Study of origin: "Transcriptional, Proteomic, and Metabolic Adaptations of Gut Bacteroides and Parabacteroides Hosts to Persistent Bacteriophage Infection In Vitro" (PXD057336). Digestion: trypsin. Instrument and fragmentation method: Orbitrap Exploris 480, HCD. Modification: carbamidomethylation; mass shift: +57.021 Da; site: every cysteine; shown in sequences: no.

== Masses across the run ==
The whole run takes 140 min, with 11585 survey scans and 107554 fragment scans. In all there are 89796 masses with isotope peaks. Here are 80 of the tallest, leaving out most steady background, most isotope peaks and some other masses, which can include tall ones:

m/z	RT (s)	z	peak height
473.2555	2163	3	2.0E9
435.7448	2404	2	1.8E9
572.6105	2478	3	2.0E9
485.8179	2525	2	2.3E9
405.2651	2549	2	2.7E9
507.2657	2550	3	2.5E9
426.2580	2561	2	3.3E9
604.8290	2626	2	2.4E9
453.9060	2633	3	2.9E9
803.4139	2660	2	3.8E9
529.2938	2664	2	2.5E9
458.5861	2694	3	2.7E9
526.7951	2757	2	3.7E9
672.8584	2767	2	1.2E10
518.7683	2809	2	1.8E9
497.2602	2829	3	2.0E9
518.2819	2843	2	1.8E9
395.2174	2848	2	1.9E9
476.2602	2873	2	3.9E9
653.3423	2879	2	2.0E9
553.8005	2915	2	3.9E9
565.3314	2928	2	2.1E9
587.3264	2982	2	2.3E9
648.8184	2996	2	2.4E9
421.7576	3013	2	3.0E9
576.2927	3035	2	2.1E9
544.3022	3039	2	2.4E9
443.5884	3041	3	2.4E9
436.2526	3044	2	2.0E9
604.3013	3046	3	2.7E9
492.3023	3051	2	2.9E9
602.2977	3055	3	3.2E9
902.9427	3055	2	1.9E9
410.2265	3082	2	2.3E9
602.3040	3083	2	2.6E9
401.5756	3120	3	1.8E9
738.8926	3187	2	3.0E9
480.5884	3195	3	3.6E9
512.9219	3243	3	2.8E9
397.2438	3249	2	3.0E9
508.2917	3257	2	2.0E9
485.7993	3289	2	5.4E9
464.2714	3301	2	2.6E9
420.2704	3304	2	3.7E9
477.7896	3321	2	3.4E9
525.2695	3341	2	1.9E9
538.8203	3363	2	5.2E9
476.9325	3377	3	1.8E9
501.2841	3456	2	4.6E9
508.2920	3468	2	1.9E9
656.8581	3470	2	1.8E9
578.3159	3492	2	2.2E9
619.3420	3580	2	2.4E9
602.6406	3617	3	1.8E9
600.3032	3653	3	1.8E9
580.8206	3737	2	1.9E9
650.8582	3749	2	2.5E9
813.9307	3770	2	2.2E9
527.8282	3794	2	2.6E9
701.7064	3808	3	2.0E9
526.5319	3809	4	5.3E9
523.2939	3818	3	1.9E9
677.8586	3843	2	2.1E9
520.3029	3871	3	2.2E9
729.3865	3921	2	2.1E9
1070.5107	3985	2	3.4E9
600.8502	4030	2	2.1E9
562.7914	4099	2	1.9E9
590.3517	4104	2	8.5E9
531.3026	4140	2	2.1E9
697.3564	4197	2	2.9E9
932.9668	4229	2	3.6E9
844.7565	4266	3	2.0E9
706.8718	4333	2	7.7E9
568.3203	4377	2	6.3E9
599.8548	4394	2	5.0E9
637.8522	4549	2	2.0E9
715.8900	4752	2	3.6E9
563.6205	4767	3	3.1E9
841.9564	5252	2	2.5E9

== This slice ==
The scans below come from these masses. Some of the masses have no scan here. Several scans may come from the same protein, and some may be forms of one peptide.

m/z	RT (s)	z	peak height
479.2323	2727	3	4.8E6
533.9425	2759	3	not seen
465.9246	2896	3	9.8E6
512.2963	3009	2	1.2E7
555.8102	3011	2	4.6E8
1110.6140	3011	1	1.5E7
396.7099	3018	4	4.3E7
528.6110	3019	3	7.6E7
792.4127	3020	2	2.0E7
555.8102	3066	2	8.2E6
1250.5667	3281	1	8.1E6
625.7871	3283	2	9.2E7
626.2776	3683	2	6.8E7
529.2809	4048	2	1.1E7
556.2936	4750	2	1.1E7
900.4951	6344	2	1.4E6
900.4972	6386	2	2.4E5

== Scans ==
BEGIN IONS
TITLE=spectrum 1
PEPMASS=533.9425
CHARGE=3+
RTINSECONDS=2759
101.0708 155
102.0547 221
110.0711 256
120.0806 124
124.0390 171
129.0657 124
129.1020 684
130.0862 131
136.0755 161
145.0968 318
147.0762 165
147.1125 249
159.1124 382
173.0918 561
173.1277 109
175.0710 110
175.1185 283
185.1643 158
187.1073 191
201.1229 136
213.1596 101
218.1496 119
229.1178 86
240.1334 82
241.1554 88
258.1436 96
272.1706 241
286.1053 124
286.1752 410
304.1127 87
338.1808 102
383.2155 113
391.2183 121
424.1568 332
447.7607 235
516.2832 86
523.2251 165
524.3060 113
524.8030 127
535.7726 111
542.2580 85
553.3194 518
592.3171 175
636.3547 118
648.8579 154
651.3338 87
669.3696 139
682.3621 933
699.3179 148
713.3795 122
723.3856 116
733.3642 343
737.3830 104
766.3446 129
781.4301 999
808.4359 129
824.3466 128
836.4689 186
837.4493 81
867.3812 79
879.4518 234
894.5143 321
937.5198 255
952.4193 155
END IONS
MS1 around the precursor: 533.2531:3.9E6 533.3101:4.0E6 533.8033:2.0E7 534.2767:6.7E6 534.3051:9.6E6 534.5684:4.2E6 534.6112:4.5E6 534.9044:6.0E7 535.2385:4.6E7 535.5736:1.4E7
Suggested sequence: SSEILSHIPKGEM[Oxidation]R
Confidence in the match: probable, 90%
Source protein: Manganese catalase family protein (EAJ06_02815, A0A3E4KXH8, Bacteroides intestinalis)
Annotated peaks: 733.36 = y6, 175.12 = y1, 110.07 = imm(H), 102.05 = imm(E), 592.32 = y10^2, 147.08 = a2, 648.86 = y11^2, 669.37 = y6-CH4SO, 286.11 = b3-H2O, 713.38 = y12^2, 535.77 = y9^2, 175.07 = b2, 304.11 = b3
Probably mixed in: TAIVEGLAHR, 2+, precursor 533.80. Ions: 173.09 = b2, 286.18 = b3, 383.22 = y3, 553.32 = y5, 682.36 = y6, 781.43 = y7, 894.51 = y8

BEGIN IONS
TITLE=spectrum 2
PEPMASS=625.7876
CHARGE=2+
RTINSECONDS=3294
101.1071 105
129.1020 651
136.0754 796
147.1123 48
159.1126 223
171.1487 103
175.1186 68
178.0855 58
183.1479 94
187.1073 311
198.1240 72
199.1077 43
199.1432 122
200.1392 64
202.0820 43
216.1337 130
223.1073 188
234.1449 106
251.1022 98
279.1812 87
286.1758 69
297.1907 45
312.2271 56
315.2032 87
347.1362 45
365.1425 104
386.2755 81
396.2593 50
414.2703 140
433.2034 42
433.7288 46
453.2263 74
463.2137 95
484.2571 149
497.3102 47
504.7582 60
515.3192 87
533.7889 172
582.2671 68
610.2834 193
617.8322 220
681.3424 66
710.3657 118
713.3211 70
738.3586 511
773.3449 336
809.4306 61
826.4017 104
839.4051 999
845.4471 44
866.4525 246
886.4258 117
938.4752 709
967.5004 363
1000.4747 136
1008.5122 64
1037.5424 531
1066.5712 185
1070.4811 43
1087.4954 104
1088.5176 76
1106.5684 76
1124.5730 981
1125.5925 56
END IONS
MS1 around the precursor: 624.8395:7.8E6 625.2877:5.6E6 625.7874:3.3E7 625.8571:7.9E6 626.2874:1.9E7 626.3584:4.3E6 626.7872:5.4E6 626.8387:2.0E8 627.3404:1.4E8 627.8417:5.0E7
Suggested sequence: YSNLYFNDSK
Confidence in the match: secure, 99%
Source protein: Manganese catalase family protein (EAJ06_02815, A0A3E4KXH8, Bacteroides intestinalis)
Annotated peaks: 136.08 = imm(Y), 129.10 = y1-H2O, 773.34 = y6, 610.28 = y5, 223.11 = a2, 1000.47 = y8, 216.13 = y2-H2O, 886.43 = y7, 234.14 = y2, 101.11 = imm(K), 1087.50 = y9, 365.14 = b3, 251.10 = b2, 463.21 = y4, 147.11 = y1, 347.14 = b3-H2O, 1070.48 = y9-NH3

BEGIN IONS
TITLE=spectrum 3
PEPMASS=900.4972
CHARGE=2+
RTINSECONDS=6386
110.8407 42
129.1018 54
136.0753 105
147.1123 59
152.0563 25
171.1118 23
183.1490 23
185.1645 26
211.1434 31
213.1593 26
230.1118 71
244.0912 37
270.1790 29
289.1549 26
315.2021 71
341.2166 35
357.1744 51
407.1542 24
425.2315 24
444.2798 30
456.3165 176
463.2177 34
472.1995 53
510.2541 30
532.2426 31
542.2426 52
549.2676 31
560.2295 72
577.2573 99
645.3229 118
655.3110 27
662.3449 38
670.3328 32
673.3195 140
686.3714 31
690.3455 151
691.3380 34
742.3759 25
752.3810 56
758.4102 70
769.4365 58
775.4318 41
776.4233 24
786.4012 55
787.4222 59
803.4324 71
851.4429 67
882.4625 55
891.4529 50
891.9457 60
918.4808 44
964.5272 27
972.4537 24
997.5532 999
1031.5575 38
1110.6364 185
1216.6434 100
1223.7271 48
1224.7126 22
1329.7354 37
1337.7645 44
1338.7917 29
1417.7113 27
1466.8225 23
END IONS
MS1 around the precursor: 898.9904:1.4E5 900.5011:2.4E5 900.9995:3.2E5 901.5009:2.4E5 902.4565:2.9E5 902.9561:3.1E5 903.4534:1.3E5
Suggested sequence: IGYENLIPLTDDPLVK
Confidence in the match: secure, 99%
Source protein: Manganese catalase family protein (EAJ06_02815, A0A3E4KXH8, Bacteroides intestinalis)
Annotated peaks: 997.55 = y9, 1110.64 = y10, 456.32 = y4, 690.35 = b6, 673.32 = b6-NH3, 136.08 = imm(Y), 577.26 = b5, 560.23 = b5-NH3, 803.43 = b7, 787.42 = y7, 147.11 = y1, 882.46 = b8-H2O, 786.40 = b7-NH3, 129.10 = y1-H2O, 542.24 = internal PLTDD, 357.17 = internal ENL, 1223.73 = y11, 1337.76 = y12, 775.43 = a7, 662.34 = a6, 244.09 = internal EN, 341.22 = internal NLI, 463.22 = b4, 686.37 = y6, 211.14 = internal IP, 549.27 = a5, 213.16 = internal LV, 185.16 = internal LV-CO, 407.15 = internal YEN, 171.11 = b2, 1466.82 = y13, 183.15 = internal IP-CO

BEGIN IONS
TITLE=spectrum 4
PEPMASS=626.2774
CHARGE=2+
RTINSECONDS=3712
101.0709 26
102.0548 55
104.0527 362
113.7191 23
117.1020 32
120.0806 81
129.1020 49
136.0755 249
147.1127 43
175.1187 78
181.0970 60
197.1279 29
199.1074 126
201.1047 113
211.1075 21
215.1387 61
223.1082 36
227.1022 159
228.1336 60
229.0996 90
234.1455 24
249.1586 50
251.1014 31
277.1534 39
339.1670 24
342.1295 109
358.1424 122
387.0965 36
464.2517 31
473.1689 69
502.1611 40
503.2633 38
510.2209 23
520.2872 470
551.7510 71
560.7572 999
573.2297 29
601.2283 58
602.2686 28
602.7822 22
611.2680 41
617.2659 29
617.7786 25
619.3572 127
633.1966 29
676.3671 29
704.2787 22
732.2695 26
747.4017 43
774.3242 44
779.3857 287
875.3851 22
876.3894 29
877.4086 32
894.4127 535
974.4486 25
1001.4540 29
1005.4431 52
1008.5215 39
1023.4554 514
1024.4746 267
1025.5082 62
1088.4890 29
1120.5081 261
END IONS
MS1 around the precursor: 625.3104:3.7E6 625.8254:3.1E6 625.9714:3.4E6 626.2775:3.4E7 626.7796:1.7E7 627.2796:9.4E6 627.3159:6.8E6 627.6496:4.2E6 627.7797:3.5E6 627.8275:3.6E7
Relative to scan 2, the neutral mass is about 0.98 Da heavier. Recurring here: scan 2's b2, y1 and y2. Moved by the same mass: scan 2's y5 to 611.27, y6 to 774.32, y8 to 1001.45, y9 to 1088.49.
Suggested sequence: YSNLYFN[Deamidated]DSK
Confidence in the match: uncertain, 55%
Source protein: Manganese catalase family protein (EAJ06_02815, A0A3E4KXH8, Bacteroides intestinalis), if the peptide is right
Annotated peaks: 136.08 = imm(Y), 120.08 = imm(F), 129.10 = y1-H2O, 774.32 = y6, 147.11 = y1, 611.27 = y5, 223.11 = a2, 251.10 = b2, 1001.45 = y8, 1088.49 = y9, 617.27 = prec-H2O^2, 234.15 = y2

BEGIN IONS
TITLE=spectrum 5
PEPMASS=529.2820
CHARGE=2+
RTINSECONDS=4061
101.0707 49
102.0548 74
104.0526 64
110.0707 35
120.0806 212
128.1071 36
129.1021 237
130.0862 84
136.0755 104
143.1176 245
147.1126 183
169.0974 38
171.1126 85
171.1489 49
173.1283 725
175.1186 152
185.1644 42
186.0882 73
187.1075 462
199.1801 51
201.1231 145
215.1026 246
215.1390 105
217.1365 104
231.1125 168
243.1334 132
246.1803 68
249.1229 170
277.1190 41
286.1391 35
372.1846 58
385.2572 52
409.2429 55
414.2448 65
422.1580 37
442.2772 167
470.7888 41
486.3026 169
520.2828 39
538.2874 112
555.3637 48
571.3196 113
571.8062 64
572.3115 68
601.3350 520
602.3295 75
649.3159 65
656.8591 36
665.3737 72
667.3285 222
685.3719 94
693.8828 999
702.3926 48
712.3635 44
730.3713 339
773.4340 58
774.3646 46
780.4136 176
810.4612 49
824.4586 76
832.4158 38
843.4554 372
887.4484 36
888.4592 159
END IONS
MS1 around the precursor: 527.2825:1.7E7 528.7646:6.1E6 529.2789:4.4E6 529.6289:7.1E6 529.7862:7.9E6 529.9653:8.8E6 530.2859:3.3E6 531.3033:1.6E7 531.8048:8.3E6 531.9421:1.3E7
Suggested sequence: DVLEDTPLR
Confidence in the match: secure, 99%
Source protein: Manganese catalase family protein (EAJ06_02815, A0A3E4KXH8, Bacteroides intestinalis)
Annotated peaks: 601.34 = y5, 187.11 = a2, 843.46 = y7, 730.37 = y6, 215.10 = b2, 486.30 = y4, 175.12 = y1, 102.05 = imm(E), 385.26 = y3, 712.36 = y6-H2O

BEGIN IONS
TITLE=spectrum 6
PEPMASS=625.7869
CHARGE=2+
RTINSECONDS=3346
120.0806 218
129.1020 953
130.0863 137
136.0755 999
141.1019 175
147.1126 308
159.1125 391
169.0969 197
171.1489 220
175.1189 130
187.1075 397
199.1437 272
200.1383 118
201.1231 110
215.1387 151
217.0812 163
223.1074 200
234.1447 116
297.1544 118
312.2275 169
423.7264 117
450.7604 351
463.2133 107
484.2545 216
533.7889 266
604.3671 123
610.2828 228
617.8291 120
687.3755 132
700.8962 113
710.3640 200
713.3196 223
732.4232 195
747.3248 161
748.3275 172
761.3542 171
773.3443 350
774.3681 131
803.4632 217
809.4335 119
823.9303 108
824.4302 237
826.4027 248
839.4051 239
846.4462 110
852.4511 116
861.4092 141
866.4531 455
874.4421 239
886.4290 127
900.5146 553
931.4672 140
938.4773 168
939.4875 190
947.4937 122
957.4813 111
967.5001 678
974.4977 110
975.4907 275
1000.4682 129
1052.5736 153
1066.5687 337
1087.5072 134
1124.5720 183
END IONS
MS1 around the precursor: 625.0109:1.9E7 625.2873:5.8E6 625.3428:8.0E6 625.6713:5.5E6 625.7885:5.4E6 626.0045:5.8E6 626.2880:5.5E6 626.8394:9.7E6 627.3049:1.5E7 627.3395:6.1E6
The same precursor as scan 2. The peaks in common include scan 2's y1, y2, y4, y5, y6, y7, y8 and y9.
Suggested sequence: YSNLYFNDSK
Confidence in the match: secure, 99%
Source protein: Manganese catalase family protein (EAJ06_02815, A0A3E4KXH8, Bacteroides intestinalis)
Annotated peaks: 136.08 = imm(Y), 129.10 = y1-H2O, 773.34 = y6, 147.11 = y1, 610.28 = y5, 120.08 = imm(F), 223.11 = a2, 130.09 = y1-NH3, 1087.51 = y9, 1000.47 = y8, 886.43 = y7, 234.14 = y2, 463.21 = y4
Probably mixed in: VVLLLGDEHQK, 2+, precursor 625.86. Ions: 199.14 = b2, 312.23 = b3, 713.32 = y6, 826.40 = y7, 939.49 = y8, 1052.57 = y9

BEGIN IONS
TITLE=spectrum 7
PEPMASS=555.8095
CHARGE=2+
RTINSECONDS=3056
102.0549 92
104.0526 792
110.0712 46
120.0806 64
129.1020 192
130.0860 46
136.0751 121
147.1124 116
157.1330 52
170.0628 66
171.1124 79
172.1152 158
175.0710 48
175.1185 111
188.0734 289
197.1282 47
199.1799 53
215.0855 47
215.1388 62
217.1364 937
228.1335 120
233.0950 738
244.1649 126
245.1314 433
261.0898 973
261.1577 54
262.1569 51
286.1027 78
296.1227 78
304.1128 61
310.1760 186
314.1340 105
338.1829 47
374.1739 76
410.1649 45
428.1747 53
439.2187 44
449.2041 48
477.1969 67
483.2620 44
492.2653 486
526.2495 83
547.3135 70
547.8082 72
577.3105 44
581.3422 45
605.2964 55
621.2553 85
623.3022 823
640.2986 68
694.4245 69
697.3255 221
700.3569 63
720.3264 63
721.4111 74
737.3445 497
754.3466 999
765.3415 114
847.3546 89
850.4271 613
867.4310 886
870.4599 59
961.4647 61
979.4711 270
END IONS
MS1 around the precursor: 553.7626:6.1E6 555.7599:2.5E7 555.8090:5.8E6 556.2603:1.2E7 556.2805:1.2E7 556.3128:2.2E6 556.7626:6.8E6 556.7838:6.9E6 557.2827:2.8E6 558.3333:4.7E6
Relative to scan 1, this peptide measures about 489.20 Da lighter. Recurring here: that scan's b2 and b3. Shifted by that mass: that scan's y6 to 244.16 (y2 here).
Suggested sequence: SSEILSHIPK
Confidence in the match: probable, 90%
Source protein: Manganese catalase family protein (EAJ06_02815, A0A3E4KXH8, Bacteroides intestinalis)
Annotated peaks: 129.10 = y1-H2O, 244.16 = y2, 147.11 = y1, 102.05 = imm(E), 286.10 = b3-H2O, 694.42 = y6, 304.11 = b3, 175.07 = b2, 130.09 = y1-NH3, 110.07 = imm(H), 581.34 = y5

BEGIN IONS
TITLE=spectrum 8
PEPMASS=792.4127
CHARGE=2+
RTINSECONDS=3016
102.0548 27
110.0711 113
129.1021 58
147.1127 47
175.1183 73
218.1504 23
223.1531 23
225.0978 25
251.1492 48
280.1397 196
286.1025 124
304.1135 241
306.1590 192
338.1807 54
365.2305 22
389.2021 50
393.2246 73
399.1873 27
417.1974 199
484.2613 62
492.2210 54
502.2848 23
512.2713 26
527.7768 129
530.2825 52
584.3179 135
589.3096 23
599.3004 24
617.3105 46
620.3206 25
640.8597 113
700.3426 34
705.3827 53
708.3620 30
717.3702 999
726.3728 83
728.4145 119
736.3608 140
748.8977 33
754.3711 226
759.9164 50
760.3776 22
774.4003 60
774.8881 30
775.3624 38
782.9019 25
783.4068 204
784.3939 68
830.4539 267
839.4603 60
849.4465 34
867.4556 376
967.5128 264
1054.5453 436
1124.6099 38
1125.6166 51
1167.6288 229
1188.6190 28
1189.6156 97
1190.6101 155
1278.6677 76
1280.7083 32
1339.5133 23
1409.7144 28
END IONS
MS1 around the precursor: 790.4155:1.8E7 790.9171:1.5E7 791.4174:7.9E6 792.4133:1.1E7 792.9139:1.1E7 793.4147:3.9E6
Relative to scan 1, the neutral mass is about 15.99 Da lighter. The peaks in common include that scan's b3 and y1. Shifted by that mass, divided by the ion's charge: that scan's y6 to 717.37, y9^2 to 527.78, y10^2 to 584.32, y11^2 to 640.86, y12^2 to 705.38.
Suggested sequence: SSEILSHIPKGEMR
Confidence in the match: secure, 99%
Source protein: Manganese catalase family protein (EAJ06_02815, A0A3E4KXH8, Bacteroides intestinalis)
Annotated peaks: 717.37 = y6, 1054.55 = y9, 867.46 = b8, 830.45 = y7, 967.51 = y8, 304.11 = b3, 1167.63 = y10, 754.37 = b7, 783.41 = prec-H2O^2, 417.20 = b4, 306.16 = y2, 736.36 = b7-H2O, 584.32 = y10^2, 527.78 = y9^2, 286.10 = b3-H2O, 110.07 = imm(H), 640.86 = y11^2, 726.37 = a7, 1278.67 = b12, 175.12 = y1, 484.26 = y8^2, 839.46 = a8, 338.18 = internal LSH, 492.22 = y4, 705.38 = y12^2, 530.28 = b5, 389.20 = a4, 251.15 = internal HI, 617.31 = b6, 700.34 = y6-NH3, 849.45 = b8-H2O, 748.90 = y13^2, 1280.71 = y11, 1409.71 = b13, 399.19 = b4-H2O, 102.05 = imm(E), 512.27 = b5-H2O, 225.10 = internal SH, 620.32 = y5, 599.30 = b6-H2O, 223.15 = internal HI-CO, 502.28 = a5

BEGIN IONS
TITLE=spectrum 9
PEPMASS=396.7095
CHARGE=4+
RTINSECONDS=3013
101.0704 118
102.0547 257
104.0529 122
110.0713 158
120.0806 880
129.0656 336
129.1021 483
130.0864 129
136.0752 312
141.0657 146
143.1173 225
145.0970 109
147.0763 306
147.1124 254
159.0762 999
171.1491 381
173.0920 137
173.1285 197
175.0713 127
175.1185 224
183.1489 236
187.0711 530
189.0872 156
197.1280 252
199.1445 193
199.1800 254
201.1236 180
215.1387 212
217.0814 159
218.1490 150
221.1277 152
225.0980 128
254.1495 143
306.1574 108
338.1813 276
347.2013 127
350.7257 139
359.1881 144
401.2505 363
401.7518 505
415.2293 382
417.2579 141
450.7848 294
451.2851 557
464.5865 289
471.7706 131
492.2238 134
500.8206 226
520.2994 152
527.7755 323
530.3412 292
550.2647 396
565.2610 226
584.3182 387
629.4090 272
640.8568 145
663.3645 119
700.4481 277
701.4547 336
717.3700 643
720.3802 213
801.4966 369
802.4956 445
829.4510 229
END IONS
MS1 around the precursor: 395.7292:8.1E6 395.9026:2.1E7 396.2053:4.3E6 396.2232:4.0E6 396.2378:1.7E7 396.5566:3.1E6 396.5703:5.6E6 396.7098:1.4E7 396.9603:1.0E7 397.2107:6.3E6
Same neutral mass as scan 8, in a different charge state and at about the same time. Shared peaks include scan 8's y1, y2, y4, y6, y9^2, y10^2 and y11^2.
Suggested sequence: SSEILSHIPKGEMR
Confidence in the match: secure, 99%
Source protein: Manganese catalase family protein (EAJ06_02815, A0A3E4KXH8, Bacteroides intestinalis)
Annotated peaks: 717.37 = y6, 584.32 = y10^2, 527.78 = y9^2, 147.08 = a2, 102.05 = imm(E), 175.12 = y1, 110.07 = imm(H), 640.86 = y11^2, 359.19 = y6^2, 492.22 = y4, 175.07 = b2, 104.05 = imm(M), 306.16 = y2

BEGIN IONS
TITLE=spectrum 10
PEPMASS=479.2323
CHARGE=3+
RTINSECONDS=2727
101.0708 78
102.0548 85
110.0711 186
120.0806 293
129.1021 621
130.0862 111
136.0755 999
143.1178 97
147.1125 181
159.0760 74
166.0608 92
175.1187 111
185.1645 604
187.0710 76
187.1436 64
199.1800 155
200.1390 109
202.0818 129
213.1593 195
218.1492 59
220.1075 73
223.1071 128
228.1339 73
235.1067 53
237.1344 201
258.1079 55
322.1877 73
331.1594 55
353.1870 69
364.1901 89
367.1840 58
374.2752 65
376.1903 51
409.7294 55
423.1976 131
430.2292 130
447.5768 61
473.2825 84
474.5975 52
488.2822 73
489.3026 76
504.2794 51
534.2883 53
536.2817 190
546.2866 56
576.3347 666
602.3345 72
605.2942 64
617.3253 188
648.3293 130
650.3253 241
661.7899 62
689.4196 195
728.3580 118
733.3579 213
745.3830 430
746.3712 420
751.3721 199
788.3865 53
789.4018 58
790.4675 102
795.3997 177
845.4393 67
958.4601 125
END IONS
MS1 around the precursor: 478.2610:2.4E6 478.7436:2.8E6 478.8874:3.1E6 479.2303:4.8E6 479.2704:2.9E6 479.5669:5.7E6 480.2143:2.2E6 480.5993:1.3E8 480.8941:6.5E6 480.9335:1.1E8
Relative to scan 2, this peptide measures about 185.11 Da heavier. Shared peaks include that scan's y1. Shifted by that mass: that scan's y4 to 648.33 (y6 here), y5 to 795.40 (y7 here), y6 to 958.46 (y8 here).
Suggested sequence: YSNLYFNDSKGK
Confidence in the match: secure, 99%
Source protein: Manganese catalase family protein (EAJ06_02815, A0A3E4KXH8, Bacteroides intestinalis)
Annotated peaks: 136.08 = imm(Y), 129.10 = y1-H2O, 120.08 = imm(F), 536.28 = y9^2, 147.11 = y1, 795.40 = y7, 648.33 = y6, 223.11 = a2, 958.46 = y8, 130.09 = y1-NH3, 331.16 = internal DSK, 534.29 = y5

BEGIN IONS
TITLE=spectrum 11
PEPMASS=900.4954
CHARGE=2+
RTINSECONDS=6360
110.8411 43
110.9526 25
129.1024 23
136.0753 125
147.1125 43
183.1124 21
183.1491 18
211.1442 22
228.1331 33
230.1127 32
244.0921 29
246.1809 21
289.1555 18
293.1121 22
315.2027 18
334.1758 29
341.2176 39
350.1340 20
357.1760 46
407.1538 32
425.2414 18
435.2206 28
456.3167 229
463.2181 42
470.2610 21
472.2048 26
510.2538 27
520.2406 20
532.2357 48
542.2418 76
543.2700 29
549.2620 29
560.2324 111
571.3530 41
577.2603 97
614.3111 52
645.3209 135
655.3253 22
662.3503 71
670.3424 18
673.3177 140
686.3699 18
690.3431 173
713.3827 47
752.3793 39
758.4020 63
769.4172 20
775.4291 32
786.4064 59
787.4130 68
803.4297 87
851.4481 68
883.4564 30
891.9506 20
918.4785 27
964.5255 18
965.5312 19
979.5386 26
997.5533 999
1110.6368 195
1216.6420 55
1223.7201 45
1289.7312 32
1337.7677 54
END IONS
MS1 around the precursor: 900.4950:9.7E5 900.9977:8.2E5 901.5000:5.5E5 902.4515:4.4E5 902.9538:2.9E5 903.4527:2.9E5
Same precursor as scan 3 and at about the same time. Recurring here: that scan's y1, y4, y6, y7, y9, y10, y11 and y12.
Suggested sequence: IGYENLIPLTDDPLVK
Confidence in the match: secure, 99%
Source protein: Manganese catalase family protein (EAJ06_02815, A0A3E4KXH8, Bacteroides intestinalis)
Annotated peaks: 997.55 = y9, 456.32 = y4, 1110.64 = y10, 690.34 = b6, 673.32 = b6-NH3, 136.08 = imm(Y), 560.23 = b5-NH3, 577.26 = b5, 803.43 = b7, 542.24 = internal PLTDD, 662.35 = a6, 787.41 = y7, 786.41 = b7-NH3, 1337.77 = y12, 357.18 = internal ENL, 1223.72 = y11, 147.11 = y1, 463.22 = b4, 341.22 = internal NLI, 228.13 = internal NL, 775.43 = a7, 407.15 = internal YEN, 883.46 = b8-NH3, 334.18 = b3, 244.09 = internal EN, 549.26 = a5, 435.22 = a4, 979.54 = y9-H2O, 129.10 = y1-H2O, 211.14 = internal IP, 293.11 = internal YE, 246.18 = y2, 470.26 = internal ENLI, 520.24 = internal YENL, 350.13 = internal GYE, 425.24 = internal DPLV, 183.15 = internal IP-CO, 686.37 = y6

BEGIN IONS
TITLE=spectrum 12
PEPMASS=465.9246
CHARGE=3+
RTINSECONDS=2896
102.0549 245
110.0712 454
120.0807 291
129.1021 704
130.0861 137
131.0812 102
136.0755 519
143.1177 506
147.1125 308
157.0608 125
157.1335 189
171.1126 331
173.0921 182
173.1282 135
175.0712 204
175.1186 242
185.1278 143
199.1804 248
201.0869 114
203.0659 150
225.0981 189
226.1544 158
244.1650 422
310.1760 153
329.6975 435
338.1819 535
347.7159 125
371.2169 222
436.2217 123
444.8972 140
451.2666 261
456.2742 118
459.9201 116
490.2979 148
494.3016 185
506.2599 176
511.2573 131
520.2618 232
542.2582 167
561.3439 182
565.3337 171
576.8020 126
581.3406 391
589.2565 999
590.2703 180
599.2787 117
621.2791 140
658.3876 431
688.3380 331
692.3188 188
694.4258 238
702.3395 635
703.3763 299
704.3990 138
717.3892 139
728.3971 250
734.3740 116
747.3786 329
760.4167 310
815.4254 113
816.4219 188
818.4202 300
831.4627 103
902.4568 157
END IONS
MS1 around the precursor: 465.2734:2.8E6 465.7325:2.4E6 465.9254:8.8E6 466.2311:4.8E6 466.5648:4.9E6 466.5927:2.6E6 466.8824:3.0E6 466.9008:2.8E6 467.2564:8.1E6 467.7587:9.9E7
Against scan 7, this peptide measures about 285.15 Da heavier. The peaks in common include that scan's y1, y2, y5 and y6. Shifted by that mass: that scan's b3 to 589.26 (b5 here).
Suggested sequence: ERSSEILSHIPK
Confidence in the match: secure, 99%
Source protein: Manganese catalase family protein (EAJ06_02815, A0A3E4KXH8, Bacteroides intestinalis)
Annotated peaks: 589.26 = b5, 129.10 = y1-H2O, 702.34 = b6, 338.18 = internal LSH, 110.07 = imm(H), 244.17 = y2, 581.34 = y5, 147.11 = y1, 451.27 = internal ILSH, 102.05 = a1, 694.43 = y6, 520.26 = b9^2, 226.15 = y2-H2O, 902.46 = b8, 130.09 = y1-NH3, 511.26 = b9-H2O^2, 576.80 = b10^2, 347.72 = y6^2, 459.92 = prec-H2O^3, 815.43 = b7

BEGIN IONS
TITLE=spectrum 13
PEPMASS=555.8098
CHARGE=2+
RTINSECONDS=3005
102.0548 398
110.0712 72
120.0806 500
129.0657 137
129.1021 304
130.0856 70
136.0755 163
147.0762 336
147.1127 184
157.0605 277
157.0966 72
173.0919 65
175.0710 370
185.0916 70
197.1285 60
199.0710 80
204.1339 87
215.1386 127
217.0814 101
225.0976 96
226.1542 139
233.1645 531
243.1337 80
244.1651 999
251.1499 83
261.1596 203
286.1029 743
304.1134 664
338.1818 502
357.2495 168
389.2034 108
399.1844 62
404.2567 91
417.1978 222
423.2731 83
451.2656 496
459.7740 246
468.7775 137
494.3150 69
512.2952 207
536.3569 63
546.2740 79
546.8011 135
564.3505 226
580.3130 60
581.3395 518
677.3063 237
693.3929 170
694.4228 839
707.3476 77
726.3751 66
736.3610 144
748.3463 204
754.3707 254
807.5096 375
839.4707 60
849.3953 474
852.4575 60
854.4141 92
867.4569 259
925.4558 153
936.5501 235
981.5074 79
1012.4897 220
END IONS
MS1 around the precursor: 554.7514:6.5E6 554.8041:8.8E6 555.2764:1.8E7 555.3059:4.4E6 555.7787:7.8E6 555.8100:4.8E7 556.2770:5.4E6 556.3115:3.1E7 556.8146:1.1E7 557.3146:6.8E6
The same precursor as scan 7. Shared peaks include scan 7's b2, b3, y1, y2, y5 and y6.
Suggested sequence: SSEILSHIPK
Confidence in the match: secure, 99%
Source protein: Manganese catalase family protein (EAJ06_02815, A0A3E4KXH8, Bacteroides intestinalis)
Annotated peaks: 244.17 = y2, 694.42 = y6, 286.10 = b3-H2O, 304.11 = b3, 581.34 = y5, 338.18 = internal LSH, 451.27 = internal ILSH, 102.05 = imm(E), 807.51 = y7, 175.07 = b2, 147.08 = a2, 129.10 = y1-H2O, 157.06 = b2-H2O, 867.46 = b8, 754.37 = b7, 459.77 = y8-H2O^2, 936.55 = y8, 417.20 = b4, 512.30 = y9^2, 147.11 = y1, 357.25 = y3, 736.36 = b7-H2O, 226.15 = y2-H2O, 468.78 = y8^2, 546.80 = prec-H2O^2, 215.14 = internal EI-CO, 389.20 = a4, 217.08 = internal SE, 225.10 = internal SH, 404.26 = y7^2, 251.15 = internal HI, 199.07 = internal SE-H2O, 243.13 = internal EI, 110.07 = imm(H), 130.09 = y1-NH3, 726.38 = a7, 399.18 = b4-H2O

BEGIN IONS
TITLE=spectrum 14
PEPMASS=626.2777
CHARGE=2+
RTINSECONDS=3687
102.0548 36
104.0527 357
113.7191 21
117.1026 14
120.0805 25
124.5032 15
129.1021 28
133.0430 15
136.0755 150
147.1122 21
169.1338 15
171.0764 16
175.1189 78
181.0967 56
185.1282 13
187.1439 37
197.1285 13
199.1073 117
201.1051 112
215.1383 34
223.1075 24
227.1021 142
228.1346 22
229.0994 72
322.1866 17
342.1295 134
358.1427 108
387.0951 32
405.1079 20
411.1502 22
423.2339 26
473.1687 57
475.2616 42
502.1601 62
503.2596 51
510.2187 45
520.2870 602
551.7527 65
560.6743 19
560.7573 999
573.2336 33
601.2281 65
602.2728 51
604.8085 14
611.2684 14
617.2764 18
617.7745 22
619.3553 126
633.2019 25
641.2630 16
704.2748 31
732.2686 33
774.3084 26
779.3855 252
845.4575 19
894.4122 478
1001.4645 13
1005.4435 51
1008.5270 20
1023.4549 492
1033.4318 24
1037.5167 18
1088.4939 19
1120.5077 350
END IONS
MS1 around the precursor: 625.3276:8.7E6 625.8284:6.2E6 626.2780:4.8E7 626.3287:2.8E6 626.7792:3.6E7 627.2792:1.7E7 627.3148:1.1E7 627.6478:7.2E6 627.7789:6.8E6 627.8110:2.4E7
Suggested sequence: none found

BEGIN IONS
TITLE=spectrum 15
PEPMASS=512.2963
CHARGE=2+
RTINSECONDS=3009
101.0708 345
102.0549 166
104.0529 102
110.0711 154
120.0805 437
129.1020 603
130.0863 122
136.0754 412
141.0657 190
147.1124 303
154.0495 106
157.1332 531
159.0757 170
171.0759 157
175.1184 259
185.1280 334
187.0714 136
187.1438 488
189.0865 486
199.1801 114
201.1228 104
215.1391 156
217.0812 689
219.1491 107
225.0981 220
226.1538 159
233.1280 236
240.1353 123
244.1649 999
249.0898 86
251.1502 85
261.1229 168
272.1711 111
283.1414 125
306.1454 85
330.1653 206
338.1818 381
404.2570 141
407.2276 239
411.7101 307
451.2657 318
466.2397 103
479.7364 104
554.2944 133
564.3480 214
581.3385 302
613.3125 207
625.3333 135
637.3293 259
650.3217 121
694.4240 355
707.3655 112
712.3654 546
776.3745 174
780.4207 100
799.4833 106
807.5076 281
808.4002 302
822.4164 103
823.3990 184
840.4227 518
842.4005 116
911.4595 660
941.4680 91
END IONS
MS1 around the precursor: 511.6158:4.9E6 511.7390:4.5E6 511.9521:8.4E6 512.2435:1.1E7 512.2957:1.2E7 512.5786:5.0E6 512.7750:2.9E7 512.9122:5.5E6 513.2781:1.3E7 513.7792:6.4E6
Compared with scan 7, the neutral mass is about 87.03 Da lighter. The peaks in common include that scan's y1, y2, y5 and y6. Moved by the same mass: scan 7's b3 to 217.08 (b2 here).
Suggested sequence: SEILSHIPK
Confidence in the match: secure, 99%
Source protein: Manganese catalase family protein (EAJ06_02815, A0A3E4KXH8, Bacteroides intestinalis)
Annotated peaks: 244.16 = y2, 217.08 = b2, 129.10 = y1-H2O, 189.09 = a2, 338.18 = internal LSH, 694.42 = y6, 451.27 = internal ILSH, 147.11 = y1, 581.34 = y5, 807.51 = y7, 330.17 = b3, 102.05 = imm(E), 226.15 = y2-H2O, 110.07 = imm(H), 404.26 = y7^2, 130.09 = y1-NH3, 780.42 = b7

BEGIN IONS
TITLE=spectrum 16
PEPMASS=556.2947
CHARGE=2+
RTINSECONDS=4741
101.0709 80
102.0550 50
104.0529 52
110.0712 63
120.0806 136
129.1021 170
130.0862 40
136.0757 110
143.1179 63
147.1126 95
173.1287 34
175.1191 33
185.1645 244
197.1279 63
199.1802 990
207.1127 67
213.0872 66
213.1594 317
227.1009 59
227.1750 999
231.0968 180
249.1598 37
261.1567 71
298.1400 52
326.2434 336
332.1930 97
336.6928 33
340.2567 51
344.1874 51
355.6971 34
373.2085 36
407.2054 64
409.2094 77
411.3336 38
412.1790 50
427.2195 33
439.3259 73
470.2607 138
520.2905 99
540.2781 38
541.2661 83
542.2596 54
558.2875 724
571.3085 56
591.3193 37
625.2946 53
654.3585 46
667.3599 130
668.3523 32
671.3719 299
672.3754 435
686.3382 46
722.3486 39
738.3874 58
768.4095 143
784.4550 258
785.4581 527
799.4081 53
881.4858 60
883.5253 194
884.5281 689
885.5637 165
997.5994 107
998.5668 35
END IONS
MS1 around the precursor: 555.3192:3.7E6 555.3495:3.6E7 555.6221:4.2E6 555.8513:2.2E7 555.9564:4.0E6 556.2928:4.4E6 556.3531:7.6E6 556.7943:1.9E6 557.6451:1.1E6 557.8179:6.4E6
Suggested sequence: ETLTFLMTR
Confidence in the match: probable, 90%
Source protein: Manganese catalase family protein (EAJ06_02815, A0A3E4KXH8, Bacteroides intestinalis)
Annotated peaks: 231.10 = b2, 768.41 = y6, 120.08 = imm(F), 667.36 = y5, 520.29 = y4, 213.09 = b2-H2O, 407.21 = y3, 881.49 = y7, 104.05 = imm(M), 344.19 = b3, 102.06 = a1, 175.12 = y1, 427.22 = b4-H2O
Probably mixed in: LLVILPEANK, 2+, precursor 555.35. Ions: 147.11 = y1, 227.18 = b2, 261.16 = y2, 326.24 = b3, 332.19 = y3, 439.33 = b4, 558.29 = y5, 671.37 = y6, 784.46 = y7, 883.53 = y8

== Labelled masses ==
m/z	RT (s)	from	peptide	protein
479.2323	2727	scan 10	YSNLYFNDSKGK	Manganese catalase family protein (A0A3E4KXH8)
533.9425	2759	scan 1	SSEILSHIPKGEM[Oxidation]R	Manganese catalase family protein (A0A3E4KXH8)
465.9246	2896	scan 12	ERSSEILSHIPK	Manganese catalase family protein (A0A3E4KXH8)
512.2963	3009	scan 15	SEILSHIPK	Manganese catalase family protein (A0A3E4KXH8)
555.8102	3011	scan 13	SSEILSHIPK	Manganese catalase family protein (A0A3E4KXH8)
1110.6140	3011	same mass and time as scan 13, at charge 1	SSEILSHIPK	Manganese catalase family protein (A0A3E4KXH8)
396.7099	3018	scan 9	SSEILSHIPKGEMR	Manganese catalase family protein (A0A3E4KXH8)
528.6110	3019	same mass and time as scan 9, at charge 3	SSEILSHIPKGEMR	Manganese catalase family protein (A0A3E4KXH8)
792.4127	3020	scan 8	SSEILSHIPKGEMR	Manganese catalase family protein (A0A3E4KXH8)
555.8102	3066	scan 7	SSEILSHIPK	Manganese catalase family protein (A0A3E4KXH8)
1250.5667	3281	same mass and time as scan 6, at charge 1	YSNLYFNDSK	Manganese catalase family protein (A0A3E4KXH8)
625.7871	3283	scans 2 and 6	YSNLYFNDSK	Manganese catalase family protein (A0A3E4KXH8)
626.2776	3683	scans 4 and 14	YSNLYFN[Deamidated]DSK (uncertain)	Manganese catalase family protein (A0A3E4KXH8), if the peptide is right
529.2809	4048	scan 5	DVLEDTPLR	Manganese catalase family protein (A0A3E4KXH8)
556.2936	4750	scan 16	ETLTFLMTR	Manganese catalase family protein (A0A3E4KXH8)
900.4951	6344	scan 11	IGYENLIPLTDDPLVK	Manganese catalase family protein (A0A3E4KXH8)
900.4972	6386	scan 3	IGYENLIPLTDDPLVK	Manganese catalase family protein (A0A3E4KXH8)

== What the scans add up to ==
- Scans 1, 2, 3, 5, 6, 7, 8, 9, 10, 11, 12, 13, 15 and 16: 9 peptides of Manganese catalase family protein (EAJ06_02815, A0A3E4KXH8, Bacteroides intestinalis). These scans cover residues 91-99, 166-190, 220-231 and 290-305 of its 317 residues. Scan 4 may belong here too.